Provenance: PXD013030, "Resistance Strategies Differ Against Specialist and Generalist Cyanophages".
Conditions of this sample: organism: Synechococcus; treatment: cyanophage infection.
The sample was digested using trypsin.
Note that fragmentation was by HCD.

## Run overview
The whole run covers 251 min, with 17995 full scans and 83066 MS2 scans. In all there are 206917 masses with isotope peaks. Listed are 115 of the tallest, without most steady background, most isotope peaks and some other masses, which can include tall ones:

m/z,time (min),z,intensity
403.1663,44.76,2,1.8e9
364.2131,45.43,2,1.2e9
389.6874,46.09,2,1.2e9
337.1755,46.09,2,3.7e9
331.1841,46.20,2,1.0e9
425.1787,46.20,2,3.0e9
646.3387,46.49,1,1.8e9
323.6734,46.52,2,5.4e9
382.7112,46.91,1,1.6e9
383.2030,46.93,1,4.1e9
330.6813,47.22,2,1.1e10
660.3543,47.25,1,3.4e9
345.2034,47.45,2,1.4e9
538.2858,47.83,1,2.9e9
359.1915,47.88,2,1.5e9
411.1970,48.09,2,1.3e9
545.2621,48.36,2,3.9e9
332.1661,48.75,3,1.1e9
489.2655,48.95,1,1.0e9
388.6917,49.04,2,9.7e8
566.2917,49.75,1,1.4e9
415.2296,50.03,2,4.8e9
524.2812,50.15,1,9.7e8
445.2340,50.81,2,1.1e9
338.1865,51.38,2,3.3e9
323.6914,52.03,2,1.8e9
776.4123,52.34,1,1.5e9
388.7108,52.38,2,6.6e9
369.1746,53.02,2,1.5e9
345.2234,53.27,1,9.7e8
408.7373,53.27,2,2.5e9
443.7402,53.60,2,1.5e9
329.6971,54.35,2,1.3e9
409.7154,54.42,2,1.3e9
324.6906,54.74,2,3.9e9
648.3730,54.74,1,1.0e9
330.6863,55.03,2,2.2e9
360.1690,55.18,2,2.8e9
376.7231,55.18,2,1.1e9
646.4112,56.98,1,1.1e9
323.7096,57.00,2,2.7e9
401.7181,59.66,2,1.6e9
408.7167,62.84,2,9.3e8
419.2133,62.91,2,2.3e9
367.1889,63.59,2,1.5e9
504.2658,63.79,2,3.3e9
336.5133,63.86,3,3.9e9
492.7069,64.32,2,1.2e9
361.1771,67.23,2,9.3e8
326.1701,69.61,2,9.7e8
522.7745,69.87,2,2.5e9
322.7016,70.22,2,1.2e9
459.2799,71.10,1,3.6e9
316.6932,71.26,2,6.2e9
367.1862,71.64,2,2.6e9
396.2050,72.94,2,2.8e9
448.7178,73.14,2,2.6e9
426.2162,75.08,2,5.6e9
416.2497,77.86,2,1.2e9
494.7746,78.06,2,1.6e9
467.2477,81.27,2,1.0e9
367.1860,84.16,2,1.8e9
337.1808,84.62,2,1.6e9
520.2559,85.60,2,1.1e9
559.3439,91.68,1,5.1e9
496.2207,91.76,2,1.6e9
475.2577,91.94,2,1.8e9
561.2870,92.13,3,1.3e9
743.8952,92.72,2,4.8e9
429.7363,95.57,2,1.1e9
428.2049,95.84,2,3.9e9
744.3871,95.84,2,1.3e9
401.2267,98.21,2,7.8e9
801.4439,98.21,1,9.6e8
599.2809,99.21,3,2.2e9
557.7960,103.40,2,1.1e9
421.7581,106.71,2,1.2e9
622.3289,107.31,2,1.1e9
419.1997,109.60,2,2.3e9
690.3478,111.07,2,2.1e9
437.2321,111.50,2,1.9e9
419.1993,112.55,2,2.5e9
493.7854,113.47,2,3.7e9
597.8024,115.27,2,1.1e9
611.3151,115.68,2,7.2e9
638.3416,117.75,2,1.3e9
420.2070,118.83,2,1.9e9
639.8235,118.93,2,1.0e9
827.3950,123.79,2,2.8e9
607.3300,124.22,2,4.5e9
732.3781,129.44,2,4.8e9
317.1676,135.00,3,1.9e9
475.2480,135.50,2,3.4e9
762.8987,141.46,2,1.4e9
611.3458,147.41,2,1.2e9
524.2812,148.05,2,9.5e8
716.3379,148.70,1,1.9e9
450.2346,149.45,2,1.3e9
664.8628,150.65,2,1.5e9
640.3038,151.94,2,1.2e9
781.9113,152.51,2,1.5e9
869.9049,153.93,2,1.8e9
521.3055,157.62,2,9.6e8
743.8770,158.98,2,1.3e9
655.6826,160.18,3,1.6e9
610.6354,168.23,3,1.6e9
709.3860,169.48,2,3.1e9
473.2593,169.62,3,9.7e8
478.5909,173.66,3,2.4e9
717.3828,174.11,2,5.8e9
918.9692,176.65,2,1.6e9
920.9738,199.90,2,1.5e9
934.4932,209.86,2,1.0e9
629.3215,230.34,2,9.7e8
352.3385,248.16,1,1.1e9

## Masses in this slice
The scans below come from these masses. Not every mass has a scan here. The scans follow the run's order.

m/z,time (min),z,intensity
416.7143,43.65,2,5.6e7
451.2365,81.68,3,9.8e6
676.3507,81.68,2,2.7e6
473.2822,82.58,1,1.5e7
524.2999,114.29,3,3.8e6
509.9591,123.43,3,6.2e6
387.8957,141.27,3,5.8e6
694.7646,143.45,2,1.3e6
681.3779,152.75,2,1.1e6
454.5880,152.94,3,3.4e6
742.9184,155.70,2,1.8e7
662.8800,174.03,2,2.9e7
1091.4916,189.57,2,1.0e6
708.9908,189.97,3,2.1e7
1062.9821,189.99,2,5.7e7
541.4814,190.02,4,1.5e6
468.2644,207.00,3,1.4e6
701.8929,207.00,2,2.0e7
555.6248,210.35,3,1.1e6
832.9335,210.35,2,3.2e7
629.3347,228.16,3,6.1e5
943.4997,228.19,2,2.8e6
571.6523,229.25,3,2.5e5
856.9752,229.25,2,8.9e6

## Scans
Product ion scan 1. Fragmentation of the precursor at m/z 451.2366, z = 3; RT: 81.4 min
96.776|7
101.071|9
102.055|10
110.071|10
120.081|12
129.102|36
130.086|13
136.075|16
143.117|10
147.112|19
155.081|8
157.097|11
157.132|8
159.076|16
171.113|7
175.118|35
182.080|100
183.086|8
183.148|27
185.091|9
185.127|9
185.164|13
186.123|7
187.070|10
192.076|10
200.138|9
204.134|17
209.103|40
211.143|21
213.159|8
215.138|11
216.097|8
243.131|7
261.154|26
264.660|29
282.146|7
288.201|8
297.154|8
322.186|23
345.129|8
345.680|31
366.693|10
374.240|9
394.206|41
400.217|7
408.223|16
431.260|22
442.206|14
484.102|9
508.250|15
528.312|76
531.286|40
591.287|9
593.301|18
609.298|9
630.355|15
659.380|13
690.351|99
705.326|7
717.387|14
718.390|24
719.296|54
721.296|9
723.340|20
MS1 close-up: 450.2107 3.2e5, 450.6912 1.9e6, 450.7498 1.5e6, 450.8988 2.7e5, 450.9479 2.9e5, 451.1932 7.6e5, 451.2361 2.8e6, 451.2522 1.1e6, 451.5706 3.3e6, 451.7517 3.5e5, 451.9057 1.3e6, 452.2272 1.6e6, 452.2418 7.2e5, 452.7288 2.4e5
Interpretation: AHIGETNTPGLGGK
Reliability: 99%
Annotation: imm(E) 102.06; imm(H) 110.07; y1-18 129.10; y1-17 130.09; y1 147.11; y2-18 186.12; y2 204.13; b2 209.10; y3 261.15; y6(2+) 264.66; b3 322.19; y4 374.24; y5 431.26; b5 508.25; y6 528.31; b6-18 591.29; b6 609.30; b7-18 705.33; b7 723.34

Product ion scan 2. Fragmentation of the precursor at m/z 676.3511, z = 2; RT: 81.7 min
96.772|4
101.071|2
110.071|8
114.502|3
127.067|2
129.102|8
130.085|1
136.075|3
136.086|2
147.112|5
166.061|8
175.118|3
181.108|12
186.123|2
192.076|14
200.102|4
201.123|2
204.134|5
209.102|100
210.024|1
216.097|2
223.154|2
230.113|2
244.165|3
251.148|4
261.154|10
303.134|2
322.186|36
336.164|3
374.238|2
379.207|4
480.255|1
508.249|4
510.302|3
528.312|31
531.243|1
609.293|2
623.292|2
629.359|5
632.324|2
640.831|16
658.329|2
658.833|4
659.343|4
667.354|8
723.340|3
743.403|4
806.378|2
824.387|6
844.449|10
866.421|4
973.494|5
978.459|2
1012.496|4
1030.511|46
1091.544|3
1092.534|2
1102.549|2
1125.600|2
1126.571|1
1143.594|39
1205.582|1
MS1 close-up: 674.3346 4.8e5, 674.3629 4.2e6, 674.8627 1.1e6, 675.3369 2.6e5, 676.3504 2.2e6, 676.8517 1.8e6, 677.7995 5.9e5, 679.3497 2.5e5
Same neutral mass as scan 1, in a different charge state and at about the same time. Recurring here: that scan's b5, b6, b7, y1, y2, y3, y4 and y6.
Interpretation: AHIGETNTPGLGGK
Reliability: 99%
Annotation: imm(H) 110.07; y1-18 129.10; y1-17 130.09; y1 147.11; a2 181.11; y2-18 186.12; y2 204.13; b2 209.10; internal-TN 216.10; internal-HI-28 223.15; internal-HI 251.15; y3 261.15; b3 322.19; y4 374.24; b4 379.21; a5 480.26; b5 508.25; y6 528.31; b6 609.29; y7 629.36; y13(2+) 640.83; b7 723.34; y8 743.40; b8-18 806.38; b8 824.39; y9 844.45; y10 973.49; b10 978.46; y11-18 1012.50; y11 1030.51; b11 1091.54; y12-17 1126.57; y12 1143.59; b13 1205.58

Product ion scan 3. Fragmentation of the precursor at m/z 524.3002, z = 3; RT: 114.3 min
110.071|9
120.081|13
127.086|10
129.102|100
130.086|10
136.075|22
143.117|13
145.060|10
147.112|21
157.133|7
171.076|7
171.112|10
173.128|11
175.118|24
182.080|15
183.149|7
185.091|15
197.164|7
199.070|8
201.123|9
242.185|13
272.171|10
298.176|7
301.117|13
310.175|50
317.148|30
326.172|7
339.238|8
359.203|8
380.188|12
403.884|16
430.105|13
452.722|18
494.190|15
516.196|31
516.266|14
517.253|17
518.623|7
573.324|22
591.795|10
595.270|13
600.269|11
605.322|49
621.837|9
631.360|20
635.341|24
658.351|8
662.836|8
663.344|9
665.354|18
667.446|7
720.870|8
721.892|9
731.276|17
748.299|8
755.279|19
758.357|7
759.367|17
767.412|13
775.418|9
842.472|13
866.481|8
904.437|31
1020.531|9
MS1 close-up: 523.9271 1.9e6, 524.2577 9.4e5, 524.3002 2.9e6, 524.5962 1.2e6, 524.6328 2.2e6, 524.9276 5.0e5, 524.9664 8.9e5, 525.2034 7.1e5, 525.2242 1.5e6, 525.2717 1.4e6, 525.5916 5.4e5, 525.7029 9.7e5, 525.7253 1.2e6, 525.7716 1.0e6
Interpretation: KLSPIKPGDPIDYK
Reliability: 99%
Annotation: y1-18 129.10; y1-17 130.09; imm(Y) 136.08; y1 147.11; b2 242.19; internal-LSP 298.18; y2 310.18; internal-DPI 326.17; internal-PIK 339.24; y8(2+) 452.72; p-17(3+) 518.62; internal-PGDPID 595.27; y11(2+) 621.84; b12(2+) 631.36; y5 635.34; y12(2+) 665.35; b6 667.45; y13(2+) 721.89; y8 904.44

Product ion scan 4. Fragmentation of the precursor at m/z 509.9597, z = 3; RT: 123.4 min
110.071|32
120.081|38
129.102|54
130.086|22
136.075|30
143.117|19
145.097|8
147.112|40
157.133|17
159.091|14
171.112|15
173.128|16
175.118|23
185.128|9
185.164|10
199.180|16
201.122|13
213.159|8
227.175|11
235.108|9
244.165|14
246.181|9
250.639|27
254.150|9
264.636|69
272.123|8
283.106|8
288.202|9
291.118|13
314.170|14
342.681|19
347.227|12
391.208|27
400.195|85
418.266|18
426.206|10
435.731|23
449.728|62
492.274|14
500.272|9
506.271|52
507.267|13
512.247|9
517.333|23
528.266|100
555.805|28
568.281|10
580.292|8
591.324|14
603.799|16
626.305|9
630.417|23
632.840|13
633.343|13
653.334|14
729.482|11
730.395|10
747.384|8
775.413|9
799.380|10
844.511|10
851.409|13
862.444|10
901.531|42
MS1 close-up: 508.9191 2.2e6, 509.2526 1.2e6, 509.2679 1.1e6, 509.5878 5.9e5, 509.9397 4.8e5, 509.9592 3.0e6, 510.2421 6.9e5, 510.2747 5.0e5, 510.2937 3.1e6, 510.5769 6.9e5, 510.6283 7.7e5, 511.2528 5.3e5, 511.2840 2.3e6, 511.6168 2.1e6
Interpretation: RYAHVGDVIVATVK
Reliability: 99%
Annotation: imm(H) 110.07; y1-18 129.10; y1-17 130.09; imm(Y) 136.08; internal-VA-28 143.12; y1 147.11; internal-VA 171.11; internal-VI-28 185.16; y4-17(2+) 201.12; internal-VI 213.16; internal-YA 235.11; y2 246.18; b4(2+) 264.64; internal-VGD 272.12; b5(2+) 314.17; b6(2+) 342.68; y3 347.23; b3 391.21; b7(2+) 400.20; y4 418.27; b8(2+) 449.73; a4 500.27; b9(2+) 506.27; y5 517.33; b4 528.27; b10(2+) 555.81; b11(2+) 591.32; y6 630.42; b12-18(2+) 632.84; b12-18(2+)+i 633.34; y7 729.48; b7 799.38; y8 844.51; y9 901.53

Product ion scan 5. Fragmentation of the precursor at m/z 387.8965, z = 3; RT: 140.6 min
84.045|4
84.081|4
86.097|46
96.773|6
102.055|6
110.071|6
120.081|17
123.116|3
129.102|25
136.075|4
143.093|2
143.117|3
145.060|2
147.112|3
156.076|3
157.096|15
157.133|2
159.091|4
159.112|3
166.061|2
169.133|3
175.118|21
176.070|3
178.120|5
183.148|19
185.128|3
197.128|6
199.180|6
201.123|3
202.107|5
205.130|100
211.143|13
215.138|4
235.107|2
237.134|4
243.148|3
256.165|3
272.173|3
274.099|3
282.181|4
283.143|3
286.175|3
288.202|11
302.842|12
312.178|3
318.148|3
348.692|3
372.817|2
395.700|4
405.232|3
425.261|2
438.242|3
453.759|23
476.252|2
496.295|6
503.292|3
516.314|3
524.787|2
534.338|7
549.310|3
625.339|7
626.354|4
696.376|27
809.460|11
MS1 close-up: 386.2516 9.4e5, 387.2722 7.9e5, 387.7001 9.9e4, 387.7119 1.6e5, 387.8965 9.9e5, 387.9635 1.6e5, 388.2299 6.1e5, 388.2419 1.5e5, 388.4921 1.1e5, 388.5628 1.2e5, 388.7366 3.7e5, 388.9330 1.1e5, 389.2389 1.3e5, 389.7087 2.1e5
Interpretation: GVVPLAEALHR
Reliability: 99%
Annotation: imm(E-18) 84.05; imm(L/I) 86.10; imm(E) 102.06; imm(H) 110.07; a2 129.10; b2 157.10; y1 175.12; b3 256.17; internal-PLA 282.18; y8(3+) 302.84; y2 312.18; y6(2+) 348.69; y7(2+) 405.23; y3 425.26; y8(2+) 453.76; y4 496.30; y9(2+) 503.29; y5 625.34; y6 696.38; y7 809.46

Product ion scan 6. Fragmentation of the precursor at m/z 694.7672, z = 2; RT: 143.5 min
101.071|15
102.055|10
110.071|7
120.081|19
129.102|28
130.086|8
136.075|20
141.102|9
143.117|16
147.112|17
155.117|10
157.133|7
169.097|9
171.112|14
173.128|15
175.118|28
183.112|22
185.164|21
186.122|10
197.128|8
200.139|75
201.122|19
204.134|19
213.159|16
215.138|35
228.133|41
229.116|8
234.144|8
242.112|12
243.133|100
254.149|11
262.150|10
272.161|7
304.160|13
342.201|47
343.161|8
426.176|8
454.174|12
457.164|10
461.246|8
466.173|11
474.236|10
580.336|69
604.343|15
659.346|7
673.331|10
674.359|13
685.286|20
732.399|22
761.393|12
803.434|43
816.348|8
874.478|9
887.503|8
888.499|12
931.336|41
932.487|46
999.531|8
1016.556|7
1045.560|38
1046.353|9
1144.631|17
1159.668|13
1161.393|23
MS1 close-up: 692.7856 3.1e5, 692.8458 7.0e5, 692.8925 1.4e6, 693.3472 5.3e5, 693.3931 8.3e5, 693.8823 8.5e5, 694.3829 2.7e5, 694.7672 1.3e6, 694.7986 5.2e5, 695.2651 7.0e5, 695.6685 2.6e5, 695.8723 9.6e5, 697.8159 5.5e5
Interpretation: NLDDPFDDH(+57.02)ED
Reliability: 25%
Close rivals: NLDDPFDDHE(+57.02)D (10%); something else (65%)
Annotation (top candidate): imm(E) 102.06; imm(H) 110.07; imm(F) 120.08; a2 200.14; b2 228.13; b3 343.16; y3 457.16; y7(2+) 466.17; b6-17 685.29; y7 931.34; y8 1046.35; y9 1161.39

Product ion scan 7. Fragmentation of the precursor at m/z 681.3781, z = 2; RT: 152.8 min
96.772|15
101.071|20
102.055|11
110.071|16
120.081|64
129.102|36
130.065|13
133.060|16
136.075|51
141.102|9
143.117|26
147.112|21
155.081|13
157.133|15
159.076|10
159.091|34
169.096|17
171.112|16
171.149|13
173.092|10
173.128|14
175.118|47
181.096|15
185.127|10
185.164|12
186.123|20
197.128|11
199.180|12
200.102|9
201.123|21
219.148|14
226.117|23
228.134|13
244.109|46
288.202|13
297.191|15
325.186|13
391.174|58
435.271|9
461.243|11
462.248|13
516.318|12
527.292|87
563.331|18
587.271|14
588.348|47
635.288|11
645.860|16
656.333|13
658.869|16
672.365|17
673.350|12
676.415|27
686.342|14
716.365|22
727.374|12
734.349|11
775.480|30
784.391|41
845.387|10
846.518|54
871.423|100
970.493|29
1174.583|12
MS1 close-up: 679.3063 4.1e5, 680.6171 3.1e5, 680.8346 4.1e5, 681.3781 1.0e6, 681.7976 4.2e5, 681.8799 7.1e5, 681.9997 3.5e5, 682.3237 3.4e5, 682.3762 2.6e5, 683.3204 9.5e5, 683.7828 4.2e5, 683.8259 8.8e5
Interpretation: ADGSK(+57.02)AVIQFLR
Reliability: 75%
Close rivals: something else (25%)
Annotation: imm(Q) 101.07; imm(F) 120.08; a2 159.08; y1 175.12; y2 288.20; y3 435.27; y8(2+) 516.32; y4 563.33; b6 587.27; y10(2+) 588.35; y11(2+) 645.86; p-18(2+) 672.37; y5 676.42; b7 686.34; y6 775.48; y7 846.52

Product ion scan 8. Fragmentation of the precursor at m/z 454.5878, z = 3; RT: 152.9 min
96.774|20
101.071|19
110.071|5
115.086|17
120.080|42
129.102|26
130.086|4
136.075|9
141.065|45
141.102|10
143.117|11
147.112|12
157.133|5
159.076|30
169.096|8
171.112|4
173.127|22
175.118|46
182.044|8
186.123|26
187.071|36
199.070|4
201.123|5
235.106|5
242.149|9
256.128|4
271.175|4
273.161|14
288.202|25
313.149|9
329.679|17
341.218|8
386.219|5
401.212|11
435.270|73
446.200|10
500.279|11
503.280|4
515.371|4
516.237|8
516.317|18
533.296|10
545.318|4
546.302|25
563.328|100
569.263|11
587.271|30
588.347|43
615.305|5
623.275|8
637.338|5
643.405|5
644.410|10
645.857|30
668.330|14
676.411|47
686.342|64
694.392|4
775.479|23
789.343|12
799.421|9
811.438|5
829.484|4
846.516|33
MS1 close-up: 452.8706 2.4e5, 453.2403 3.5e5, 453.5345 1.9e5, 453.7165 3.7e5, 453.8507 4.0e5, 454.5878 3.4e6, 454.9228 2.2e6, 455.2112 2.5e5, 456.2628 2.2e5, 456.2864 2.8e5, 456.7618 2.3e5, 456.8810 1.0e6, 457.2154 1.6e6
Interpretation: ADGSK(+57.02)AVIQFLR
Reliability: 90%
Annotation: imm(Q) 101.07; imm(F) 120.08; internal-AV-28 143.12; a2 159.08; internal-AV 171.11; y1 175.12; b2 187.07; internal-IQ 242.15; y2-17 271.18; y2 288.20; internal-VIQ 341.22; internal-GSK(+57.02)A 401.21; y3 435.27; b5 516.24; y8(2+) 516.32; y4-18 545.32; y4-17 546.30; y4 563.33; b6-18 569.26; b6 587.27; y10(2+) 588.35; y11(2+) 645.86; b7-18 668.33; y5 676.41; b7 686.34; y6 775.48; b8 799.42; y7-17 829.48; y7 846.52

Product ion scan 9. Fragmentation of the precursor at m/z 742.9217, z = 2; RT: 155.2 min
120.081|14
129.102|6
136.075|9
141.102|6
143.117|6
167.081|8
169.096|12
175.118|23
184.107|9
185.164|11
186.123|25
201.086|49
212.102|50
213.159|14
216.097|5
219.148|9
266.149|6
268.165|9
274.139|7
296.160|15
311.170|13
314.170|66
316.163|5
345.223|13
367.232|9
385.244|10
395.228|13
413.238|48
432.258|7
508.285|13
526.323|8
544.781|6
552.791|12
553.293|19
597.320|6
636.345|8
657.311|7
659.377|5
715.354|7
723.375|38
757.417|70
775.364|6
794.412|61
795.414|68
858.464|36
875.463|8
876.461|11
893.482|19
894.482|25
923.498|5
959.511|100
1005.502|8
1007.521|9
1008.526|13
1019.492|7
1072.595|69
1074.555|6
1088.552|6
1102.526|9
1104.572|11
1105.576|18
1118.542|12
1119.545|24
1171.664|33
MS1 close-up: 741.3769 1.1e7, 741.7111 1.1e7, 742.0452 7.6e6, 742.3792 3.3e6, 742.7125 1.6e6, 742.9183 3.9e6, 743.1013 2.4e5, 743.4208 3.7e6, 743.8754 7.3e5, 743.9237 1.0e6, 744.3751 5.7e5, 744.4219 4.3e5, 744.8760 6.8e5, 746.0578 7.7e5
Interpretation: EAIVITTPEVSAVR
Reliability: 99%
Annotation: y1 175.12; internal-IV-28 185.16; b2 201.09; internal-IV 213.16; b3-18 296.16; b3 314.17; y3 345.22; a4 385.24; b4-18 395.23; b4 413.24; y4 432.26; b5 526.32; y7 757.42; y8 858.46; y9 959.51; y10 1072.60; y11 1171.66

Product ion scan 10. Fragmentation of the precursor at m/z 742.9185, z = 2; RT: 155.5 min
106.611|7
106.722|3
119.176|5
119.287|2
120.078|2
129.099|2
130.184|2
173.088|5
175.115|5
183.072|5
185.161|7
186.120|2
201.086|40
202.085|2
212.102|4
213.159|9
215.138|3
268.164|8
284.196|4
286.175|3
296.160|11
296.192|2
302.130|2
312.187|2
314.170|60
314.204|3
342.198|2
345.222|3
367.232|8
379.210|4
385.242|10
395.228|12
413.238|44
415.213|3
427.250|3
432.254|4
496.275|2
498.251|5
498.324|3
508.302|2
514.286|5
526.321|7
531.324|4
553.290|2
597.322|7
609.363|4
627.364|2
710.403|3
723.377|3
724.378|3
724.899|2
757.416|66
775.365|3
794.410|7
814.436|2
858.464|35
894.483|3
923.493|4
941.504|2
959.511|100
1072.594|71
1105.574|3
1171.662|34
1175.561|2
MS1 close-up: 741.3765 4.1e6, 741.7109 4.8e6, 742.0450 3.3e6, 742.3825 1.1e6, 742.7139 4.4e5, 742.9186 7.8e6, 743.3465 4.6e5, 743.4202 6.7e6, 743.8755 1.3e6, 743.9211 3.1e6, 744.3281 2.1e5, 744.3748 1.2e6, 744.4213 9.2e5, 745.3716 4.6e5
The same precursor as scan 9 and at about the same time. Shared peaks include that scan's y1, y3, y4, y7, y8, y9, y10 and y11.
Interpretation: EAIVITTPEVSAVR
Reliability: 99%
Annotation: a2 173.09; y1 175.12; b2 201.09; internal-IV 213.16; internal-IT 215.14; internal-AIV 284.20; a3 286.18; b3-18 296.16; b3 314.17; internal-VIT 314.20; y3 345.22; y7(2+) 379.21; a4 385.24; b4-18 395.23; b4 413.24; y4 432.25; a5 498.32; b5 526.32; y5 531.32; b6-18 609.36; b6 627.36; b7-18 710.40; y7 757.42; y8 858.46; y9-18 941.50; y9 959.51; y10 1072.59; y11 1171.66

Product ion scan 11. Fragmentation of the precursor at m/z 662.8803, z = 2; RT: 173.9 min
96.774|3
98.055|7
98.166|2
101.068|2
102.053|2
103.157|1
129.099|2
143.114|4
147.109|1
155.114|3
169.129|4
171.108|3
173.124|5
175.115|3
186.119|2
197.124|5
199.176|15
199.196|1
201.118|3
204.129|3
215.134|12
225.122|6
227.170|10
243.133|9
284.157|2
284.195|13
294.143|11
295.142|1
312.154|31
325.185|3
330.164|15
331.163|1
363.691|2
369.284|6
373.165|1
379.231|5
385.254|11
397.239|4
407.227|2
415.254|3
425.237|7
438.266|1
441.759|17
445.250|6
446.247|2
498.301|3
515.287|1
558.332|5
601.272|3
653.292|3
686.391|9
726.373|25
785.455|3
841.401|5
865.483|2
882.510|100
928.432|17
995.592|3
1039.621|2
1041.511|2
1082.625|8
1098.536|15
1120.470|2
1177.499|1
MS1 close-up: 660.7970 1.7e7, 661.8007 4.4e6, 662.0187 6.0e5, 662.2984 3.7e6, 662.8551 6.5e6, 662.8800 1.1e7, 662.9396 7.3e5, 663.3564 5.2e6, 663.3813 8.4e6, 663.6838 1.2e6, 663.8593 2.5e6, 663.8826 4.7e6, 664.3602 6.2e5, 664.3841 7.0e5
Interpretation: ELSIPVQLGGGVR
Reliability: 99%
Annotation: a1 102.05; b2-18 225.12; b2 243.13; b3-18 312.15; internal-PVQ 325.19; b3 330.16; b4-18 425.24; internal-IPVQ 438.27; y9(2+) 441.76; y5 445.25; y10(2+) 498.30; y6 558.33; y7 686.39; y8 785.46; y9-17 865.48; y9 882.51; y10 995.59; y11 1082.63

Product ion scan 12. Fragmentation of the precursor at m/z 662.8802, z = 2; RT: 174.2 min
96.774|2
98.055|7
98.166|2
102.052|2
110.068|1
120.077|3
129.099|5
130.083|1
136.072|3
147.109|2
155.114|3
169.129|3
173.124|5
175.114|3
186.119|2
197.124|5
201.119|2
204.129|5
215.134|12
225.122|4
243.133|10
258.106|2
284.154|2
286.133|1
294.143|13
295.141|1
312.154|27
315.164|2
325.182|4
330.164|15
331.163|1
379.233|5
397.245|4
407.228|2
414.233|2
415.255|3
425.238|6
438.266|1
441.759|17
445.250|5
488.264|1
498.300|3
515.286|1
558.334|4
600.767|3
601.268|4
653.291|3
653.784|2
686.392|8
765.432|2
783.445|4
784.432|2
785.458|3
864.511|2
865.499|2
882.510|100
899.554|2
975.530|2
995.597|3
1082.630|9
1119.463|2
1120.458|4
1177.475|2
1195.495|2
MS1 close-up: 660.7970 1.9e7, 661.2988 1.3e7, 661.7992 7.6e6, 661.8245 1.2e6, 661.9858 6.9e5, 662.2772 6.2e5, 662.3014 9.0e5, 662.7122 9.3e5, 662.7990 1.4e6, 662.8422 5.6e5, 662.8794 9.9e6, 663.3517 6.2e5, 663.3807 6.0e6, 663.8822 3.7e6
Same precursor as scan 11 and at about the same time. Recurring here: scan 11's y6, y7, y8, y9, y9(2+), y10, y10(2+) and y11.
Interpretation: ELSIPVQLGGGVR
Reliability: 99%
Annotation: b2-18 225.12; b2 243.13; b3-18 312.15; b3 330.16; internal-SIPV 397.25; b4-18 425.24; internal-IPVQ 438.27; y9(2+) 441.76; y5 445.25; y10(2+) 498.30; y6 558.33; y7 686.39; y8 785.46; y9 882.51; y10 995.60; y11 1082.63

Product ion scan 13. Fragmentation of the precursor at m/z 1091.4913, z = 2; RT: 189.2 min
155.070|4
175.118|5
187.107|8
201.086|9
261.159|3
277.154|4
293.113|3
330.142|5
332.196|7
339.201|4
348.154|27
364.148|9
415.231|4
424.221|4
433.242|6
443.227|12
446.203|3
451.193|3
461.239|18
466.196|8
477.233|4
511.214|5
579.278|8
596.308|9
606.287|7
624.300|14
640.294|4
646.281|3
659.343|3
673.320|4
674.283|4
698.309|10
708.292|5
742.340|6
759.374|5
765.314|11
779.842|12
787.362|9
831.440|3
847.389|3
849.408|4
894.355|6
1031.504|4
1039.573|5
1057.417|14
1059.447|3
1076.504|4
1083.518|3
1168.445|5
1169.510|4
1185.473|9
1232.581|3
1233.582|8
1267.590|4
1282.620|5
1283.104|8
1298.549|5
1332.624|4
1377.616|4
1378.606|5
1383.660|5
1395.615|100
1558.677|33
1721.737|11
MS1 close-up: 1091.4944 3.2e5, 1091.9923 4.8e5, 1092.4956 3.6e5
Interpretation: EAFLYYPIQYEGQEC(+57.02)SK(+57.02)
Reliability: 70%
Close rivals: something else (30%)
Annotation: y1-17 187.11; b2 201.09; internal-FL 261.16; internal-LY 277.15; internal-YE 293.11; b3-18 330.14; internal-AFL 332.20; internal-PIQ 339.20; b3 348.15; internal-FLY 424.22; a4 433.24; b4-18 443.23; y3 451.19; b4 461.24; a5 596.31; b5-18 606.29; b5 624.30; y11(2+) 698.31; y5 708.29; y6 765.31; y12(2+) 779.84; b6 787.36; y7 894.36; y8 1057.42; y9-17 1168.45; y9 1185.47; y10 1298.55; y11-18 1377.62; y11 1395.62; y12 1558.68; y13 1721.74

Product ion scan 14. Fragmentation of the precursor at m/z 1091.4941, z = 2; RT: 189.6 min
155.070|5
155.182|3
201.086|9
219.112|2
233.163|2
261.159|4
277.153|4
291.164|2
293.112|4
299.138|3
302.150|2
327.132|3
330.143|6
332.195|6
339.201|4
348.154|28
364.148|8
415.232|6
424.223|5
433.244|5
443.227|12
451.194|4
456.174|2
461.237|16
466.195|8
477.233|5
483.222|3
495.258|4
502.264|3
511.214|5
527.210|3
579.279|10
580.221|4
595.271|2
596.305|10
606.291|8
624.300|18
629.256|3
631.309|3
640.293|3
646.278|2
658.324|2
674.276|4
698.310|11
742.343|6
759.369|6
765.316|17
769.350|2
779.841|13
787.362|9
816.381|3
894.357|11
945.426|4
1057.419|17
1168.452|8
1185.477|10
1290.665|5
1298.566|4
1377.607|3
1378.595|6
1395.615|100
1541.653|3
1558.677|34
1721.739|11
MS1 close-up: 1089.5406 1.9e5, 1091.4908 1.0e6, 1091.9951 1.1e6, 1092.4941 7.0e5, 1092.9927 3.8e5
Interpretation: no confident match

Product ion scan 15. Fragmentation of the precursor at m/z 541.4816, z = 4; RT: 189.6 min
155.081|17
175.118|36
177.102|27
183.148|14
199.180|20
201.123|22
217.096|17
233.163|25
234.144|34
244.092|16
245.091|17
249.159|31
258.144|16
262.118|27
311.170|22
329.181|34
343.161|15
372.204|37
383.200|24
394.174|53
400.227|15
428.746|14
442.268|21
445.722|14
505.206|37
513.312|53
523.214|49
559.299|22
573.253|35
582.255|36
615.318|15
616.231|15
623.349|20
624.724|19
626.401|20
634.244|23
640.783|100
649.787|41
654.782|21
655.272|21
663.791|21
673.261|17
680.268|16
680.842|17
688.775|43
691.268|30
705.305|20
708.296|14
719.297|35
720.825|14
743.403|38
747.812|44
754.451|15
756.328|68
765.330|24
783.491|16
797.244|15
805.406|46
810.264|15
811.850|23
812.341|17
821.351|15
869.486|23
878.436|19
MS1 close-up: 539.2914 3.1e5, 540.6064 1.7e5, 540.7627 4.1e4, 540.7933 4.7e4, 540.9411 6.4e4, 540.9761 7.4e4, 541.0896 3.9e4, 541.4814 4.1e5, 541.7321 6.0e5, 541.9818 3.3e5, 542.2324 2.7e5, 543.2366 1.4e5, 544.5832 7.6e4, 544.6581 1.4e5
Interpretation: EAFLYYPIQYEGQEC(+57.02)SK and a calcium ion in place of two protons (+37.947 Da), position not fixed by the fragments
Reliability: 40%
Close rivals: something else (60%)
Annotation: y2 234.14; y3 394.17; y4-18 505.21; y4 523.21; y5-17 634.24; y11-17(2+) 680.27; y11(2+) 688.78; y6-17 691.27; y6 708.30

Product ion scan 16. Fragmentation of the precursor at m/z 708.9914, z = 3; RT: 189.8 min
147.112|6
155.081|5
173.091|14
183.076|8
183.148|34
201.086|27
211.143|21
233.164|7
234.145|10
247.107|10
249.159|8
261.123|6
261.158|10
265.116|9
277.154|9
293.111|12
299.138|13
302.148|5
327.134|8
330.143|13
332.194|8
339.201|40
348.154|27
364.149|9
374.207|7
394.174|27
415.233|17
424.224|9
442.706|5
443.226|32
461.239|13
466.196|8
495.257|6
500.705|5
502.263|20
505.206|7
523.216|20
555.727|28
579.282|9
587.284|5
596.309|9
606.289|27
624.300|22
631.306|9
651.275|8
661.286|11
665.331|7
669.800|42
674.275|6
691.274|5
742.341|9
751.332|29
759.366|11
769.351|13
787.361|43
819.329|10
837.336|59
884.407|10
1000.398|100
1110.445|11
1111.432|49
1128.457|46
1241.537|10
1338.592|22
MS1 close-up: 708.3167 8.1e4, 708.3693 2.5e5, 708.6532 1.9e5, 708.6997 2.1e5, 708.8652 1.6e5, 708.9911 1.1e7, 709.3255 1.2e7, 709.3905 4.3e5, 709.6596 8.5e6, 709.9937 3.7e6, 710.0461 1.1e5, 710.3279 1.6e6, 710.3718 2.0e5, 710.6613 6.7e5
Interpretation: EAFLYYPIQYEGQEC(+57.02)SK
Reliability: 99%
Annotation: y1 147.11; a2 173.09; b2-18 183.08; internal-PI-28 183.15; b2 201.09; internal-PI 211.14; internal-FL-28 233.16; y2 234.15; internal-LY-28 249.16; internal-YP 261.12; internal-FL 261.16; internal-YE-28 265.12; internal-LY 277.15; internal-YE 293.11; internal-YY-28 299.14; internal-YY 327.13; b3-18 330.14; internal-AFL 332.19; internal-PIQ 339.20; b3 348.15; internal-YPI 374.21; y3 394.17; internal-FLY 424.22; b4-18 443.23; b4 461.24; internal-AFLY 495.26; y8(2+) 500.71; internal-YPIQ 502.26; y4-18 505.21; y4 523.22; y9-18(2+) 555.73; internal-FLYY 587.28; a5 596.31; b5-18 606.29; b5 624.30; internal-PIQYE 631.31; y5 651.28; y11-17(2+) 661.29; y11(2+) 669.80; y6-17 691.27; y12(2+) 751.33; a6 759.37; b6-18 769.35; b6 787.36; y7-18 819.33; y7 837.34; b7 884.41; y8 1000.40; y9-18 1110.45; y9-17 1111.43; y9 1128.46; y10 1241.54; y11 1338.59

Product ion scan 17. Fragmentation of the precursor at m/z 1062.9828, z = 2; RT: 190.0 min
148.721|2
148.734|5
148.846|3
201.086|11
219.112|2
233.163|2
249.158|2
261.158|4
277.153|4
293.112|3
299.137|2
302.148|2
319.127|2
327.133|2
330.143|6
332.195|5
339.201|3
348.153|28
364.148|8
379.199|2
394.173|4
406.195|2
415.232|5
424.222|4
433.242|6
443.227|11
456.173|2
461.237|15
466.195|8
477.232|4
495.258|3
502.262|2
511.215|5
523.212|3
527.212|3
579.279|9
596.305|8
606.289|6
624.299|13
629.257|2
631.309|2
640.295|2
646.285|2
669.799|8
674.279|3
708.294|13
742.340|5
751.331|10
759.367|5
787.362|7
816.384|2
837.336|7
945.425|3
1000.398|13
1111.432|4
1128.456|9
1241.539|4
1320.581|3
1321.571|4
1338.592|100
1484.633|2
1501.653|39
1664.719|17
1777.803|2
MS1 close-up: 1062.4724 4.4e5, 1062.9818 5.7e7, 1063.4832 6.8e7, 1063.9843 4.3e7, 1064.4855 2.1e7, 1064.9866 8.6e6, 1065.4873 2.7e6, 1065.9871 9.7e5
Same neutral mass as scan 16, at another charge and at about the same time. Recurring here: that scan's y4, y7, y8, y9, y10, y11, y11(2+) and y12(2+).
Interpretation: EAFLYYPIQYEGQEC(+57.02)SK
Reliability: 99%
Annotation: b2 201.09; internal-AF 219.11; internal-FL-28 233.16; internal-LY-28 249.16; internal-FL 261.16; internal-LY 277.15; internal-YE 293.11; internal-YY-28 299.14; internal-YY 327.13; b3-18 330.14; internal-AFL 332.20; internal-PIQ 339.20; b3 348.15; y3 394.17; internal-FLY 424.22; a4 433.24; b4-18 443.23; b4 461.24; internal-AFLY 495.26; internal-YPIQ 502.26; y4 523.21; a5 596.31; b5-18 606.29; b5 624.30; internal-PIQYE 631.31; y11(2+) 669.80; y6 708.29; y12(2+) 751.33; a6 759.37; b6 787.36; y7 837.34; y8 1000.40; y9-17 1111.43; y9 1128.46; y10 1241.54; y11-18 1320.58; y11-17 1321.57; y11 1338.59; y12-17 1484.63; y12 1501.65; y13 1664.72; y14 1777.80

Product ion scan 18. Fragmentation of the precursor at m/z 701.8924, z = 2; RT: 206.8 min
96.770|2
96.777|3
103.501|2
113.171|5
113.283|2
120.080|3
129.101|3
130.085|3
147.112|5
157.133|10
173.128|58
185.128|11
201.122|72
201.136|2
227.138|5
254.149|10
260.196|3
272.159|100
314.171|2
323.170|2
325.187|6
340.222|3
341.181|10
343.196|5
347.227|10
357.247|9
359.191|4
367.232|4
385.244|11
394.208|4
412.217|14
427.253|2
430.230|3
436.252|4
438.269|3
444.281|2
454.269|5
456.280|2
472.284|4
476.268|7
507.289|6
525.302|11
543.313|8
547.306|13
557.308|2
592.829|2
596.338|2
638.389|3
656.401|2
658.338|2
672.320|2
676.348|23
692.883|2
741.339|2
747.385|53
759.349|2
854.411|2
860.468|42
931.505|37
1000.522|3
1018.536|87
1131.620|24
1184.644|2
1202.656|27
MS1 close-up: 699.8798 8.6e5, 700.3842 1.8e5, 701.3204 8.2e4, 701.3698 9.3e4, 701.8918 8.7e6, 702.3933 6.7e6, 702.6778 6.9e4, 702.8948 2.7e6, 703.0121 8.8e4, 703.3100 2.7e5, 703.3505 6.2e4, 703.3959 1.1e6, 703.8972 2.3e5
Interpretation: SLALSALAEAESLK
Reliability: 99%
Annotation: y1-18 129.10; y1-17 130.09; y1 147.11; internal-LA-28 157.13; a2 173.13; internal-LA 185.13; b2 201.12; b3-18 254.15; y2 260.20; b3 272.16; internal-LAE 314.17; internal-ALSA 343.20; y3 347.23; a4 357.25; b4-18 367.23; b4 385.24; y4 476.27; b6-18 525.30; b6 543.31; y5 547.31; y11-18(2+) 557.31; y12-18(2+) 592.83; b7-18 638.39; b7 656.40; y6-18 658.34; y6 676.35; p-18(2+) 692.88; y7 747.39; y8 860.47; y9 931.51; y10-18 1000.52; y10 1018.54; y11 1131.62; y12-18 1184.64; y12 1202.66

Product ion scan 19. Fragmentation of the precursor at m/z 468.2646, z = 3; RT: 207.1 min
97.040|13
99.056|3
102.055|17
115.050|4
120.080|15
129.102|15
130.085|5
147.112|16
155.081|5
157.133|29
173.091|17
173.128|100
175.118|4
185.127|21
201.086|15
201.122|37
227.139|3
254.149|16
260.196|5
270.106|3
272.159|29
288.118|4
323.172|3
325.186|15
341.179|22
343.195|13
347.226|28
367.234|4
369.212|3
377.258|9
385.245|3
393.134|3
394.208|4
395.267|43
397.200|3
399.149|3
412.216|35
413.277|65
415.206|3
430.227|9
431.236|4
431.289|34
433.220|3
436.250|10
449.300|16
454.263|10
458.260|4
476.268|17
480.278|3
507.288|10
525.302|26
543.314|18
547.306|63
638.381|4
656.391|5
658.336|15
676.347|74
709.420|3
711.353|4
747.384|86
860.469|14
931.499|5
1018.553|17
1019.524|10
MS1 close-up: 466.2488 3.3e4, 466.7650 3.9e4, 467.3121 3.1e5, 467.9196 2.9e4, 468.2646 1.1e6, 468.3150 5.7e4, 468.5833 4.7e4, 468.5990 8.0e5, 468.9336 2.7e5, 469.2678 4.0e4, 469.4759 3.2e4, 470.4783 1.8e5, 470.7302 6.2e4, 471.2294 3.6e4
The same neutral mass as scan 18, at another charge and at about the same time. The peaks in common include that scan's y2, y3, y4, y5, y6, y7, y8 and y9.
Interpretation: SLALSALAEAESLK
Reliability: 99%
Annotation: imm(E) 102.06; y1-18 129.10; y1-17 130.09; y1 147.11; internal-LA-28 157.13; internal-AE-28 173.09; a2 173.13; internal-LA 185.13; internal-AE 201.09; b2 201.12; b3-18 254.15; y2 260.20; internal-AES-18 270.11; b3 272.16; internal-AES 288.12; internal-ALSA 343.20; y3 347.23; b4-18 367.23; b4 385.25; b5-18 454.26; y4-18 458.26; y4 476.27; b6-18 525.30; b6 543.31; y5 547.31; b7-18 638.38; b7 656.39; y6-18 658.34; y6 676.35; b8-18 709.42; y7 747.38; y8 860.47; y9 931.50

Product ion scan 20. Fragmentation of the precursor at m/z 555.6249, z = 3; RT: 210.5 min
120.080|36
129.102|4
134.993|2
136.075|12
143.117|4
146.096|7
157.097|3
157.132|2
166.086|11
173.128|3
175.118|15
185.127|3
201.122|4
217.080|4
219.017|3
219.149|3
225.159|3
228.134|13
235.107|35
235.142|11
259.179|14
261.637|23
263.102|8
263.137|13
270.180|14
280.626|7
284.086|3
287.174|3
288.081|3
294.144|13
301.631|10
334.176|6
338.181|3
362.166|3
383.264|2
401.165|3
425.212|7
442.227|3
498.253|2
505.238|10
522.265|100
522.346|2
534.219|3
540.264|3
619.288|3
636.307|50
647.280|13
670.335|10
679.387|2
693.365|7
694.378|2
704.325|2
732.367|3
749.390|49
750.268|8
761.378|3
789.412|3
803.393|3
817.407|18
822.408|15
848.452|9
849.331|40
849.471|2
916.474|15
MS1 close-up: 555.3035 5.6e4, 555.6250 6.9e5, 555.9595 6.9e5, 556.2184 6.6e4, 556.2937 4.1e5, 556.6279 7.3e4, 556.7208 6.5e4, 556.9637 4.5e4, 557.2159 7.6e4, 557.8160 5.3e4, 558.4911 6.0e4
Interpretation: VGLLGDDFVLNPSYR
Reliability: 99%
Annotation: imm(F) 120.08; a2 129.10; imm(Y) 136.08; b2 157.10; y1 175.12; internal-LN 228.13; internal-DF-28 235.11; y4(2+) 261.64; internal-DF 263.10; b3 270.18; internal-GDD 288.08; y2 338.18; internal-DFV 362.17; b4 383.26; internal-LGDD 401.17; y3 425.21; y4-17 505.24; y4 522.27; y5-17 619.29; y5 636.31; b7 670.34; y6-17 732.37; y6 749.39; a8 789.41; b8 817.41; y7 848.45; b9 916.47

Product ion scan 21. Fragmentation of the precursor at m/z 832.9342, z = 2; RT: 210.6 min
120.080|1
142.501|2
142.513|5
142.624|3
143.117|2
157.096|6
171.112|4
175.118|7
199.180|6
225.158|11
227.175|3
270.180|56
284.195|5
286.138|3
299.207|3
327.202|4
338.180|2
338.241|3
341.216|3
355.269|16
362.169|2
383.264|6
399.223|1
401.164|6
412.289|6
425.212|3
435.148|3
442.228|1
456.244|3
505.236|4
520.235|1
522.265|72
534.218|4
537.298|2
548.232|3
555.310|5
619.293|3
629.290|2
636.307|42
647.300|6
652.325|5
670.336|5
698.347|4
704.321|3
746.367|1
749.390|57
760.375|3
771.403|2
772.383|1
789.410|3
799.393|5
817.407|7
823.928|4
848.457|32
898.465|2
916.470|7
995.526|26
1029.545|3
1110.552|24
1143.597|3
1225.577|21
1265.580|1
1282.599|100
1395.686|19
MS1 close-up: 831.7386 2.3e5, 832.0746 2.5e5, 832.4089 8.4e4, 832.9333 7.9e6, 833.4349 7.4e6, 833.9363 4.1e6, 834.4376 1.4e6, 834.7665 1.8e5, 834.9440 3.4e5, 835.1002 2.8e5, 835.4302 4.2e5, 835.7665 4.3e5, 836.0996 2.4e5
Same neutral mass as scan 20, in a different charge state and at about the same time. Shared peaks include that scan's b9, y1, y2, y3, y4, y5, y6 and y7.
Interpretation: VGLLGDDFVLNPSYR
Reliability: 99%
Annotation: imm(F) 120.08; internal-GL-28 143.12; b2 157.10; internal-GL 171.11; y1 175.12; internal-LL-28 199.18; internal-LL 227.18; b3 270.18; internal-GLL 284.20; internal-LGD 286.14; internal-VLN 327.20; y2 338.18; internal-GLLG 341.22; a4 355.27; internal-DFV 362.17; b4 383.26; internal-LLGD 399.22; internal-LGDD 401.16; y3 425.21; internal-GDDF 435.15; y4-17 505.24; y4 522.27; b6-18 537.30; b6 555.31; y5 636.31; b7-18 652.33; b7 670.34; y12(2+) 698.35; y13-17(2+) 746.37; y6 749.39; a8 789.41; b8-18 799.39; b8 817.41; p-18(2+) 823.93; y7 848.46; b9-18 898.47; b9 916.47; y8 995.53; y9 1110.55; b11 1143.60; y10 1225.58; y11-17 1265.58; y11 1282.60; y12 1395.69

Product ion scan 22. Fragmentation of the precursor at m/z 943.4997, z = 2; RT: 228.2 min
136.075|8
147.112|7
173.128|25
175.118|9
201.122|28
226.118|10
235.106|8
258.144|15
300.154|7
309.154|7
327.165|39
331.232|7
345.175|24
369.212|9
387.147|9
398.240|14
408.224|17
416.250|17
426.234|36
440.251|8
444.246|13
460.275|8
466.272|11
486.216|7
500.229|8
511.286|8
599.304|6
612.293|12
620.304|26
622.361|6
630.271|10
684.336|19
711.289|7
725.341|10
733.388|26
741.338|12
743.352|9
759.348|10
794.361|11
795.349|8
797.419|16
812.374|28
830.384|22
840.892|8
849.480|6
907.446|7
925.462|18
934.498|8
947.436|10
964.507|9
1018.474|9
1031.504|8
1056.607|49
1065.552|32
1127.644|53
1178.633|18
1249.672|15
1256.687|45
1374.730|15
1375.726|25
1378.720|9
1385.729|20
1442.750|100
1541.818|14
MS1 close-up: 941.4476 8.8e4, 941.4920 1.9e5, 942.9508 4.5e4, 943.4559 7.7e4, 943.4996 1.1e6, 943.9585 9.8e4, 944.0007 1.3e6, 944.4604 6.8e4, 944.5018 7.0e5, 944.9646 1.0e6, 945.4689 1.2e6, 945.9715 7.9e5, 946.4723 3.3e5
Interpretation: SLGSIGEDAIPILC(+57.02)EALK
Reliability: 95%
Close rivals: SLGSIGDEAIPILC(+57.02)EALK (5%)
Annotation (top candidate): y1 147.11; a2 173.13; b2 201.12; b3 258.14; internal-IGE 300.15; b4-18 327.17; y3 331.23; b4 345.18; b5-18 440.25; y4 460.28; y5 620.30; internal-PILC(+57.02)EA 684.34; y6 733.39; b8-18 741.34; b8 759.35; b9-18 812.37; b9 830.38; b10-18 925.46; p-18(2+) 934.50; y9 1056.61; y10 1127.64; y14 1541.82

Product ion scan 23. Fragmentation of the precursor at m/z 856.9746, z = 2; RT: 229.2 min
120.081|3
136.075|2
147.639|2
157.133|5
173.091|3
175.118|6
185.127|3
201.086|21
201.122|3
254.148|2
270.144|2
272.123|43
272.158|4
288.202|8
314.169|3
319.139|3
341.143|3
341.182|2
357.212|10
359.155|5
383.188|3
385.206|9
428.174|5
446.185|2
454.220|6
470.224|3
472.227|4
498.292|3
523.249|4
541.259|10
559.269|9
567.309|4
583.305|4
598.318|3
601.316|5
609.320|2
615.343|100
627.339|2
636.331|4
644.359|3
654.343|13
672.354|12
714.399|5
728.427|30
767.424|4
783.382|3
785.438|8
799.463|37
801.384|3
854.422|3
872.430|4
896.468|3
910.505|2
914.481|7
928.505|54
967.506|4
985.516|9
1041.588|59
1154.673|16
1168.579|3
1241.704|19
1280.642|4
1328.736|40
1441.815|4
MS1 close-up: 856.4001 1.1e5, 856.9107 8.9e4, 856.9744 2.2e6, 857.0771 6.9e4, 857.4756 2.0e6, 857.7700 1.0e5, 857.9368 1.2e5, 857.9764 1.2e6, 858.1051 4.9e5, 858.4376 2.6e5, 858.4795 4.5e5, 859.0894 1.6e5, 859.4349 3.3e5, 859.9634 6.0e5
Interpretation: AEAISSLLEAIPTELR
Reliability: 99%
Annotation: internal-AI-28 157.13; a2 173.09; y1 175.12; internal-AI 185.13; b2 201.09; internal-IS 201.12; internal-AIS-18 254.15; b3 272.12; internal-AIS 272.16; y2 288.20; internal-EAI 314.17; a4 357.21; b4 385.21; b6-18 541.26; b6 559.27; y5-17 598.32; y5 615.34; a7 644.36; b7-18 654.34; b7 672.35; y6 728.43; b8-18 767.42; b8 785.44; y7 799.46; b9-18 896.47; b9 914.48; y8 928.51; b10-18 967.51; b10 985.52; y9 1041.59; y10 1154.67; y11 1241.70; y12 1328.74; y13 1441.82

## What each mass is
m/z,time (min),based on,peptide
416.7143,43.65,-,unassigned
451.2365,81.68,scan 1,AHIGETNTPGLGGK
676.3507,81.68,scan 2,AHIGETNTPGLGGK
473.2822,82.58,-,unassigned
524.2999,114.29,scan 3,KLSPIKPGDPIDYK
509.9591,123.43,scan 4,RYAHVGDVIVATVK
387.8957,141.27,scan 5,GVVPLAEALHR
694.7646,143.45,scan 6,NLDDPFDDH(+57.02)ED (only a guess)
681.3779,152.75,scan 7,ADGSK(+57.02)AVIQFLR (uncertain)
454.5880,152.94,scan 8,ADGSK(+57.02)AVIQFLR
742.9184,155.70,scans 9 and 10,EAIVITTPEVSAVR
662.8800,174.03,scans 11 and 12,ELSIPVQLGGGVR
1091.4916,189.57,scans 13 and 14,EAFLYYPIQYEGQEC(+57.02)SK(+57.02) (uncertain)
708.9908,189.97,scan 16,EAFLYYPIQYEGQEC(+57.02)SK
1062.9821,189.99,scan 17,EAFLYYPIQYEGQEC(+57.02)SK
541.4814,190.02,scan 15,"EAFLYYPIQYEGQEC(+57.02)SK, carrying a calcium ion in place of two protons (+37.947 Da) at an undetermined site (only a guess)"
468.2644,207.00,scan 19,SLALSALAEAESLK
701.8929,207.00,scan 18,SLALSALAEAESLK
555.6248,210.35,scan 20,VGLLGDDFVLNPSYR
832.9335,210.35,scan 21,VGLLGDDFVLNPSYR
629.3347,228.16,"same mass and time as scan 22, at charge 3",SLGSIGEDAIPILC(+57.02)EALK
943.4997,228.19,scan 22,SLGSIGEDAIPILC(+57.02)EALK
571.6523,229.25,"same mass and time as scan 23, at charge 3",AEAISSLLEAIPTELR
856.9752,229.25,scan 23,AEAISSLLEAIPTELR